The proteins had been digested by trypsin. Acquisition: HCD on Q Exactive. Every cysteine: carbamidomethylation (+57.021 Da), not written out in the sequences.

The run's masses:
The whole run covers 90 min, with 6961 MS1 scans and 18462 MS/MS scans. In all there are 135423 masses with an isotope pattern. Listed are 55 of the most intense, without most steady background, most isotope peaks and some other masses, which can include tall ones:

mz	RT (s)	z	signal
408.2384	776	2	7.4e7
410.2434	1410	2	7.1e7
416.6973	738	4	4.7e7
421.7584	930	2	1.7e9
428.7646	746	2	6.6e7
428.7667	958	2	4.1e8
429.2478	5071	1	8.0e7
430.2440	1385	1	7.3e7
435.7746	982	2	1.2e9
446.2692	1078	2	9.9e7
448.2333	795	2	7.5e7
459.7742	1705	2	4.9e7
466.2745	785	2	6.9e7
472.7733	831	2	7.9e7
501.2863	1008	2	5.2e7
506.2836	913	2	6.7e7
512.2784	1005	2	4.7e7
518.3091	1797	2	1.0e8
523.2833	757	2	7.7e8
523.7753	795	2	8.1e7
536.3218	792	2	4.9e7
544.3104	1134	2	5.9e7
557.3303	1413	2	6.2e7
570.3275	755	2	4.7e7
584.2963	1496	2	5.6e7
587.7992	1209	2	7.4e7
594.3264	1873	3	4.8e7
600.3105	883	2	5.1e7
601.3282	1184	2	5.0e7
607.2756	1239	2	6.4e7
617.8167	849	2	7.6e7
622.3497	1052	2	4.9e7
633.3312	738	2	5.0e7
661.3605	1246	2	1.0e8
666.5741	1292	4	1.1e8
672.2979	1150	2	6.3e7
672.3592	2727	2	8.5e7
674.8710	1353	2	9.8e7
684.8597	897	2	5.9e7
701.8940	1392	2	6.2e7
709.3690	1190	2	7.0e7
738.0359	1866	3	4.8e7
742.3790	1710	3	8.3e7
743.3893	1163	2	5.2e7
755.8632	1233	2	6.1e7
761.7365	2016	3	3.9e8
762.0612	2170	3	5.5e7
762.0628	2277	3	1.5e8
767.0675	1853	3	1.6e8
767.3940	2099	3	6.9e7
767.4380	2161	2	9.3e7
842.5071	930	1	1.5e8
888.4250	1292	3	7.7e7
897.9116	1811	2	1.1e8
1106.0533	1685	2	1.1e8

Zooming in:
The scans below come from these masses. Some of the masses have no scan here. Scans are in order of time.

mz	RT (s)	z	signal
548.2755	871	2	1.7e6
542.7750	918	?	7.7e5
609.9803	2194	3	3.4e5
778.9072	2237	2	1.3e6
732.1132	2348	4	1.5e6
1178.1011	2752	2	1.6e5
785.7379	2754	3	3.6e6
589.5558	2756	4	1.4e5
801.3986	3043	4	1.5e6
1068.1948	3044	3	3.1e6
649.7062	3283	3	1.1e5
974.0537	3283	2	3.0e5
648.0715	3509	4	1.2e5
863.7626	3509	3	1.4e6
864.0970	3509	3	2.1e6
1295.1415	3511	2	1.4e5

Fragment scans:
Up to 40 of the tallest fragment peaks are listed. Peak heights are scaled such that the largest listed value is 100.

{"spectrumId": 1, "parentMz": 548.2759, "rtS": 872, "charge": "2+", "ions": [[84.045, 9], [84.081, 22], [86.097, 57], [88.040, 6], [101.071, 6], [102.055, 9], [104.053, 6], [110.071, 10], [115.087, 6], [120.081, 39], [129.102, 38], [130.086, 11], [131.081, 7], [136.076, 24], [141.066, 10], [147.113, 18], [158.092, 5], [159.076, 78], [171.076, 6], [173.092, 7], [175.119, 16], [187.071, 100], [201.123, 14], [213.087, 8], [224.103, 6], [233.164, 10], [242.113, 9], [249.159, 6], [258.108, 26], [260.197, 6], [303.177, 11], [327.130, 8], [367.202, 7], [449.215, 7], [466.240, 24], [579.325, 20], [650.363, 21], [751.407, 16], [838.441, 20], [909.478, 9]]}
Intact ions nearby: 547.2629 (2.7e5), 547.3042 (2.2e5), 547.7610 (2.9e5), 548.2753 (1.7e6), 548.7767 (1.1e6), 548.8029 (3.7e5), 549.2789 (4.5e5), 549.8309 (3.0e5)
Putative IDs:
#1 DAASTAIYGAR - 0.99
Peak assignments: y1 at 175.119, y3 at 303.177, y4 at 466.240, y5 at 579.325, y6 at 650.363, y7 at 751.407, y8 at 838.441, y9 at 909.478, b2 at 187.071, b3 at 258.108, y1-NH3 at 158.092, y4-NH3 at 449.215, y7-H2O^2 at 367.202, b4-H2O at 327.130, a1 at 88.040, a2 at 159.076, int. TA at 173.092, L/I immonium at 86.097, Y immonium at 136.076

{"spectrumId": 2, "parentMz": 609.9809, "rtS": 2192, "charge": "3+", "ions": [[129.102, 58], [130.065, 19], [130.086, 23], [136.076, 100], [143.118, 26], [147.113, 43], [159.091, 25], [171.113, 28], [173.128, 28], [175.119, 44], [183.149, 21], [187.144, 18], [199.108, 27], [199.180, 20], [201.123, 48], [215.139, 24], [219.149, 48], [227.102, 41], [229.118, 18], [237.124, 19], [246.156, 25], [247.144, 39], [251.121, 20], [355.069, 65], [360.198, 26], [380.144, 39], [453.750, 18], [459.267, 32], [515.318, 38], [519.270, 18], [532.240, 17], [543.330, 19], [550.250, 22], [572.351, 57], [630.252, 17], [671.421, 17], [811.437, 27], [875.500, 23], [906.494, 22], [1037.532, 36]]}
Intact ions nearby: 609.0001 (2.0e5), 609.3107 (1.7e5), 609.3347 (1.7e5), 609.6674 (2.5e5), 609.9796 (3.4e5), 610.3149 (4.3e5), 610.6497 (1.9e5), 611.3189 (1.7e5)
Putative IDs:
#1 VATYDLQPEMSAYLVK - 0.90
Peak assignments: y1 at 147.113, y7 at 811.437, y9 at 1037.532, y9^2 at 519.270, b2 at 171.113, b5 at 550.250, y1-H2O at 129.102, y1-NH3 at 130.086, b5-H2O at 532.240, a2 at 143.118, int. TYD at 380.144, Y immonium at 136.076

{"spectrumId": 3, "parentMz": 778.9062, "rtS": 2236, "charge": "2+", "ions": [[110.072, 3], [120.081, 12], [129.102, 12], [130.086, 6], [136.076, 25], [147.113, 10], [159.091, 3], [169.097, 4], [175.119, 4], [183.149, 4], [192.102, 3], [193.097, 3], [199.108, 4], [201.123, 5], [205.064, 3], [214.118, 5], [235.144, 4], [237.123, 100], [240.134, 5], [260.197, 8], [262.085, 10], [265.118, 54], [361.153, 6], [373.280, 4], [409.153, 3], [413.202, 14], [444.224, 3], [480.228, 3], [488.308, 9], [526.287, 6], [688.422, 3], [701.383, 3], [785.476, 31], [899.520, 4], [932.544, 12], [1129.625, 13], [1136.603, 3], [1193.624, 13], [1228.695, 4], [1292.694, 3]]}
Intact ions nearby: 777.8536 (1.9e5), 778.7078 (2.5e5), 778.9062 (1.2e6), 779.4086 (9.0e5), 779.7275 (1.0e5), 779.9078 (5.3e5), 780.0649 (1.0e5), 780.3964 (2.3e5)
Putative IDs:
#1 TYVGGM[Oxidation]FPTVDILK - 0.99
Peak assignments: y1 at 147.113, y2 at 260.197, y3 at 373.280, y4 at 488.308, y6 at 688.422, y7 at 785.476, y8 at 932.544, y10 at 1136.603, y11 at 1193.624, y12 at 1292.694, b2 at 265.118, y1-H2O at 129.102, y1-NH3 at 130.086, y11-CH4SO at 1129.625, y12-CH4SO at 1228.695, a2 at 237.123, int. PT at 199.108, int. TV at 201.123, int. GM[Oxidation] at 205.064, int. VGG at 214.118, int. GGM[Oxidation] at 262.085, int. VGGM[Oxidation] at 361.153, int. GGM[Oxidation]F at 409.153, int. PTVD at 413.202, int. PTVDI at 526.287, F immonium at 120.081, Y immonium at 136.076

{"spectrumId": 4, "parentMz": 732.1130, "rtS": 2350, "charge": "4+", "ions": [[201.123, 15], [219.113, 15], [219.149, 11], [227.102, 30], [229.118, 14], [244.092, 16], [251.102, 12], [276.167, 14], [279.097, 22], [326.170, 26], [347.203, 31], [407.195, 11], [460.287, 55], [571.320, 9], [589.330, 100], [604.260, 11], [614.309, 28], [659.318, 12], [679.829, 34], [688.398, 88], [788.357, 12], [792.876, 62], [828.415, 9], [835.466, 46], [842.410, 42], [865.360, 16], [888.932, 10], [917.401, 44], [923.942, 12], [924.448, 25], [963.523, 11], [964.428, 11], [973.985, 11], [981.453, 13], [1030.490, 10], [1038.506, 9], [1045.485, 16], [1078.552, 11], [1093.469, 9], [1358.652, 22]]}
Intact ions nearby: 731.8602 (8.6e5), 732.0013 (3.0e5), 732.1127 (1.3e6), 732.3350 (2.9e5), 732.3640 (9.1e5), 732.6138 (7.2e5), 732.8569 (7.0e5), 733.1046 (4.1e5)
Putative IDs:
#1 TPSPISHLHEQMPEVYDQFVEIATR isolated at M+1 - 0.99
Peak assignments: y2 at 276.167, y3 at 347.203, y4 at 460.287, y5 at 589.330, y6 at 688.398, y7 at 835.466, y8 at 963.523, y9 at 1078.552, b11^2 at 614.309, b12 at 1358.652, b12^2 at 679.829, b14^2 at 792.876, b15^2 at 842.410, b16^2 at 923.942, b17^2 at 981.453, b18^2 at 1045.485, y5-H2O at 571.320, int. IS at 201.123, int. PE at 227.102, int. EV at 229.118, int. DQ at 244.092, int. YD-CO at 251.102, int. YD at 279.097, int. PEV at 326.170, int. PEVYD at 604.260, b16^2 M+1 at 924.448

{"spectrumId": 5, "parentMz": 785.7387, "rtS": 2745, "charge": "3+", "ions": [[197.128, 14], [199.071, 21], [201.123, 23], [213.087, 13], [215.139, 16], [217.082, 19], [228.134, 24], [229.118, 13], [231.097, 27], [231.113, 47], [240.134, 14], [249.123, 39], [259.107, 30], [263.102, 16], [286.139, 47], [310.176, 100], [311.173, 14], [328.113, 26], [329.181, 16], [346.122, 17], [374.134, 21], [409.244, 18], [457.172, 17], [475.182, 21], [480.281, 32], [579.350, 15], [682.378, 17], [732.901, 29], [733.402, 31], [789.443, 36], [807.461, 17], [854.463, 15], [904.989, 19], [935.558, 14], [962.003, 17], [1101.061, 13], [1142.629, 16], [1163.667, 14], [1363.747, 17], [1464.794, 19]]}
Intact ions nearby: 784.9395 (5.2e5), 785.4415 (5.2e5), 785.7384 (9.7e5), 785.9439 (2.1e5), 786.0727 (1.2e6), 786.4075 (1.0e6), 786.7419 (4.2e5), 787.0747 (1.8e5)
Putative IDs:
#1 GVEFDTELTAEDLKEVVAVYK - 0.99
Peak assignments: y2 at 310.176, y3 at 409.244, y4 at 480.281, y5 at 579.350, y7 at 807.461, y8 at 935.558, y10 at 1163.667, y12 at 1363.747, y12^2 at 682.378, y13 at 1464.794, y13^2 at 732.901, y14^2 at 789.443, y17^2 at 962.003, b3 at 286.139, int. LT-H2O at 197.128, int. DT-H2O at 199.071, int. VE-CO at 201.123, int. TE-H2O at 213.087, int. LT at 215.139, int. DT at 217.082, int. VE at 229.118, int. TE at 231.097, int. FD at 263.102, int. DTE-H2O at 328.113, int. DTE at 346.122, y13^2 M+1 at 733.402

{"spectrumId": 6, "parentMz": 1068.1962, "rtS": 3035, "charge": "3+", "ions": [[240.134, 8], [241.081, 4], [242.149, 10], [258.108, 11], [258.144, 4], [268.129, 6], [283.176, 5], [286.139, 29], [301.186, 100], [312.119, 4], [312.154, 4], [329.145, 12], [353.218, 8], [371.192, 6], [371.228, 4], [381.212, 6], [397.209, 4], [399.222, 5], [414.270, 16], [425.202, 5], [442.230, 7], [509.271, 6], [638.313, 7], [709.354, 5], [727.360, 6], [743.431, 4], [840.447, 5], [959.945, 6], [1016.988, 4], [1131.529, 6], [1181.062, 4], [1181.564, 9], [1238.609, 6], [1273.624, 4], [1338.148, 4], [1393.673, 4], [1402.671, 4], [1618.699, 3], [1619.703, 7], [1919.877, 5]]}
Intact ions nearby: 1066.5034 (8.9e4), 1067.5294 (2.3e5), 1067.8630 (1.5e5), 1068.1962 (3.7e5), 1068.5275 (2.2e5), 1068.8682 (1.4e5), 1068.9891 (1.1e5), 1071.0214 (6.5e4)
Putative IDs:
#1 EGVIQEALVETIGCSGM[Oxidation]THSAAM[Oxidation]AAEILPGK - 0.60
Peak assignments: y3 at 301.186, y4 at 414.270, y27^2 at 1402.671, b3 at 286.139, b4 at 399.222, b7 at 727.360, b8 at 840.447, y3-H2O at 283.176, b3-H2O at 268.129, b4-H2O at 381.212, b5-H2O at 509.271, b6-H2O at 638.313, b7-H2O at 709.354, a3 at 258.144, a4 at 371.228, int. IQ at 242.149, int. QE at 258.108, int. QEA at 329.145, int. IQE at 371.192, int. IQEA at 442.230

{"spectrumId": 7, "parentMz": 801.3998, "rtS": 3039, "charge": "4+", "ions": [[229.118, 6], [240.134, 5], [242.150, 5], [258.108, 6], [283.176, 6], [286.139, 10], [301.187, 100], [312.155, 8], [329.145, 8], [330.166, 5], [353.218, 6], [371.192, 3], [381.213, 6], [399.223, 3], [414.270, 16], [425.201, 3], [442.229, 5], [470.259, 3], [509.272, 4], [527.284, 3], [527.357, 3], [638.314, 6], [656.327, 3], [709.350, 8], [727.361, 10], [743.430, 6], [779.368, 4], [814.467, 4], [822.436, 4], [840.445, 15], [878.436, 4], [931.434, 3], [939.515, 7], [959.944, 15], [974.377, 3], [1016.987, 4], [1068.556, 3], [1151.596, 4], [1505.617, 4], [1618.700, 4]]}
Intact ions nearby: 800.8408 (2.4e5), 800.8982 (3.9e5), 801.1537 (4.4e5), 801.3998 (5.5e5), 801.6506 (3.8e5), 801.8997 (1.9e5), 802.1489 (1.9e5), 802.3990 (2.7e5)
Putative IDs:
#1 EGVIQEALVETIGCSGM[Oxidation]THSAAM[Oxidation]AAEILPGK - 0.90
Peak assignments: y3 at 301.187, y4 at 414.270, y5 at 527.357, b3 at 286.139, b4 at 399.223, b5 at 527.284, b6 at 656.327, b7 at 727.361, b8 at 840.445, b9 at 939.515, b10 at 1068.556, y3-H2O at 283.176, b4-H2O at 381.213, b5-H2O at 509.272, b6-H2O at 638.314, b7-H2O at 709.350, b8-H2O at 822.436, b11-H2O at 1151.596, int. VE at 229.118, int. IQ at 242.150, int. QE at 258.108, int. VET-H2O at 312.155, int. QEA at 329.145, int. VET at 330.166, int. IQE at 371.192, int. IQEA at 442.229, int. VIQE at 470.259

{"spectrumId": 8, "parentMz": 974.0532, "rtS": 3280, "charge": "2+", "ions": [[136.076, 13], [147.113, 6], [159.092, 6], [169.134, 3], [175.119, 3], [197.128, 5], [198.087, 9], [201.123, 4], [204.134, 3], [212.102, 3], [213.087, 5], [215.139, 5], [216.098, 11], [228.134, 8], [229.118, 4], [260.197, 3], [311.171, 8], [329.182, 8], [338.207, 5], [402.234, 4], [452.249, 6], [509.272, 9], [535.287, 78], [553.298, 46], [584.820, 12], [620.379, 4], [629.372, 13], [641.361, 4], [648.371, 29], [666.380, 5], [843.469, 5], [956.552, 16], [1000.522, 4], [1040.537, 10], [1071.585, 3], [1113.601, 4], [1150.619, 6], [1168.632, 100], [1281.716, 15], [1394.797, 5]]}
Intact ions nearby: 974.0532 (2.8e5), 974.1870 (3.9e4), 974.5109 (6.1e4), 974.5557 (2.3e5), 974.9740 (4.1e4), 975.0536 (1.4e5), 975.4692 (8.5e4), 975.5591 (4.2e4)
Putative IDs:
#1 [Gln->pyro-Glu]-QLINTLIPDIVDRAPTGK - 0.99
Peak assignments: y1 at 147.113, y2 at 204.134, y4 at 402.234, y6 at 629.372, y8 at 843.469, y9 at 956.552, y10 at 1071.585, y11 at 1168.632, y11^2 at 584.820, y12 at 1281.716, y12^2 at 641.361, y13 at 1394.797, b3 at 338.207, b4 at 452.249, b5 at 553.298, b6 at 666.380, y11-H2O at 1150.619, b5-H2O at 535.287, b6-H2O at 648.371, a2 at 197.128, int. NT-H2O at 198.087, int. DI-CO at 201.123, int. PD at 213.087, int. TL at 215.139, int. NT at 216.098, int. IN at 228.134, int. DI at 229.118, int. INT-H2O at 311.171, int. INT at 329.182

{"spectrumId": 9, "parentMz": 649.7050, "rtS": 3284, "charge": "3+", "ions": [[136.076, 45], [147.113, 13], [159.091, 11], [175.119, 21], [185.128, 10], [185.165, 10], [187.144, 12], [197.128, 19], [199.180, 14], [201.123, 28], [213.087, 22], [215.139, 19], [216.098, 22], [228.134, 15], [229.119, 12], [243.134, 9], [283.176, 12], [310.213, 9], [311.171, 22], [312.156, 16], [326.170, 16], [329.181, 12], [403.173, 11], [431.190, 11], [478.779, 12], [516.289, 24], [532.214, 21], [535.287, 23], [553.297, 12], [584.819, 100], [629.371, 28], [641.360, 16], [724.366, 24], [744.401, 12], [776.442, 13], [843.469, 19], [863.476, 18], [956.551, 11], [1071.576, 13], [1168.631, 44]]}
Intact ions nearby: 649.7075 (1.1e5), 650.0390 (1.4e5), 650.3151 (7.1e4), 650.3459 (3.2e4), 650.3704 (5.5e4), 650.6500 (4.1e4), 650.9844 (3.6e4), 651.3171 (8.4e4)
Same neutral mass as scan 8, at another charge and at about the same time. The peaks in common include that scan's y1, y6, y8, y9, y10, y11, y11^2 and y12^2.
Putative IDs:
#1 [Gln->pyro-Glu]-QLINTLIPDIVDRAPTGK - 0.99
Peak assignments: y1 at 147.113, y6 at 629.371, y7 at 744.401, y8 at 843.469, y9 at 956.551, y9^2 at 478.779, y10 at 1071.576, y11 at 1168.631, y11^2 at 584.819, y12^2 at 641.360, b5 at 553.297, y5-H2O^2 at 228.134, b5-H2O at 535.287, b16-H2O^2 at 863.476, a2 at 197.128, a3 at 310.213, int. TL-CO at 187.144, int. DI-CO at 201.123, int. PD at 213.087, int. TL at 215.139, int. NT at 216.098, int. DI at 229.119, int. INT-H2O at 311.171, int. IPD at 326.170, int. INT at 329.181

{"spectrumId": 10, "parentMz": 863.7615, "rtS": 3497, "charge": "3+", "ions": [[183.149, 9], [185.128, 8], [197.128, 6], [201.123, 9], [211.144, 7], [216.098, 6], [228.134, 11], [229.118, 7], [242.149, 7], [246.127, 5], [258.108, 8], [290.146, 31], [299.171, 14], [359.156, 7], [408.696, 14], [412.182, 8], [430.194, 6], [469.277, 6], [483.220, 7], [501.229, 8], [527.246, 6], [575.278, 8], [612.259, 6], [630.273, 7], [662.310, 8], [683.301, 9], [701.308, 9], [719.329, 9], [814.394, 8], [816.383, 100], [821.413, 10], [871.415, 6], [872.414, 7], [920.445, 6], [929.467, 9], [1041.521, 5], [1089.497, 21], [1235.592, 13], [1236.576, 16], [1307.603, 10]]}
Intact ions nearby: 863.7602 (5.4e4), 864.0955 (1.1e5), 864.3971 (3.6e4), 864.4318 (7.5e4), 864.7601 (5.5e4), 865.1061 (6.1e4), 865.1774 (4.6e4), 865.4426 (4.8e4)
Putative IDs:
#1 TAADAAEAIGIGLQAFCIPGSVADDR - 0.99
Peak assignments: y2 at 290.146, y5 at 575.278, y6 at 662.310, y7 at 719.329, y8 at 816.383, y8^2 at 408.696, y9 at 929.467, y10 at 1089.497, y11 at 1236.576, y12 at 1307.603, b4 at 359.156, b5 at 430.194, b6 at 501.229, b7 at 630.273, b8 at 701.308, b9 at 814.394, b10 at 871.415, b12 at 1041.521, b5-H2O at 412.182, b6-H2O at 483.220, b7-H2O at 612.259, b8-H2O at 683.301, int. IP-CO at 183.149, int. AI at 185.128, int. IP at 211.144, int. GIG at 228.134, int. LQ at 242.149, int. AAD at 258.108, int. GLQ at 299.171, int. PGSVAD at 527.246, b10 M+1 at 872.414

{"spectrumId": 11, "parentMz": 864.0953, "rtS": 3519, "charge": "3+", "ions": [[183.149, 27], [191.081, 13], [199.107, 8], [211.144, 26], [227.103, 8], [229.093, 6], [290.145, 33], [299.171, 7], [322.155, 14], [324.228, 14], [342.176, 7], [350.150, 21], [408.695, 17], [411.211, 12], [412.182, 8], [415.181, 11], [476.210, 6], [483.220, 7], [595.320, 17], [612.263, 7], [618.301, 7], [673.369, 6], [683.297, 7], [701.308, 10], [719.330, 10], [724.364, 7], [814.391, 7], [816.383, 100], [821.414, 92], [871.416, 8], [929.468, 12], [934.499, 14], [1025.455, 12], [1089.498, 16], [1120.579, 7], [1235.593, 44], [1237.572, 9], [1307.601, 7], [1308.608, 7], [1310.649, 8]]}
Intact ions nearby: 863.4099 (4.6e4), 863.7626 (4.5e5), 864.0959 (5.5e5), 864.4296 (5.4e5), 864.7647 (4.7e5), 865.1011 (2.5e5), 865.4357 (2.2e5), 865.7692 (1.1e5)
Putative IDs:
#1 TAADAAEAIGIGLQAFCIPGSVADDR isolated at M+1 - 0.90
Peak assignments: y2 at 290.145, y4 at 476.210, y7 at 719.330, y8 at 816.383, y8^2 at 408.695, y9 at 929.468, y10 at 1089.498, y12 at 1307.601, b8 at 701.308, b9 at 814.391, b10 at 871.416, y25-H2O^2 at 1235.593, b5-H2O at 412.182, b6-H2O at 483.220, b7-H2O at 612.263, b8-H2O at 683.297, int. IP-CO at 183.149, int. IP at 211.144, int. GLQ at 299.171, y12 M+1 at 1308.608

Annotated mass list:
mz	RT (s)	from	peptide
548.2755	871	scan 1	DAASTAIYGAR
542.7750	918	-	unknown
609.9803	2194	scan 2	VATYDLQPEMSAYLVK
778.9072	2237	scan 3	TYVGGM[Oxidation]FPTVDILK
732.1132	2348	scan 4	TPSPISHLHEQMPEVYDQFVEIATR isolated at M+1
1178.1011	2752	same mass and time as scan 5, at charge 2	GVEFDTELTAEDLKEVVAVYK
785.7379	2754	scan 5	GVEFDTELTAEDLKEVVAVYK
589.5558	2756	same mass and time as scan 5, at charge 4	GVEFDTELTAEDLKEVVAVYK
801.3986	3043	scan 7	EGVIQEALVETIGCSGM[Oxidation]THSAAM[Oxidation]AAEILPGK
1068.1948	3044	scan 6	EGVIQEALVETIGCSGM[Oxidation]THSAAM[Oxidation]AAEILPGK (uncertain)
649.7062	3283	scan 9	[Gln->pyro-Glu]-QLINTLIPDIVDRAPTGK
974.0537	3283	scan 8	[Gln->pyro-Glu]-QLINTLIPDIVDRAPTGK
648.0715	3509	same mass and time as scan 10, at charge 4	TAADAAEAIGIGLQAFCIPGSVADDR
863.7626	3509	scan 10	TAADAAEAIGIGLQAFCIPGSVADDR
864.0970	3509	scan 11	TAADAAEAIGIGLQAFCIPGSVADDR isolated at M+1
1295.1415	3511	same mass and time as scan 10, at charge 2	TAADAAEAIGIGLQAFCIPGSVADDR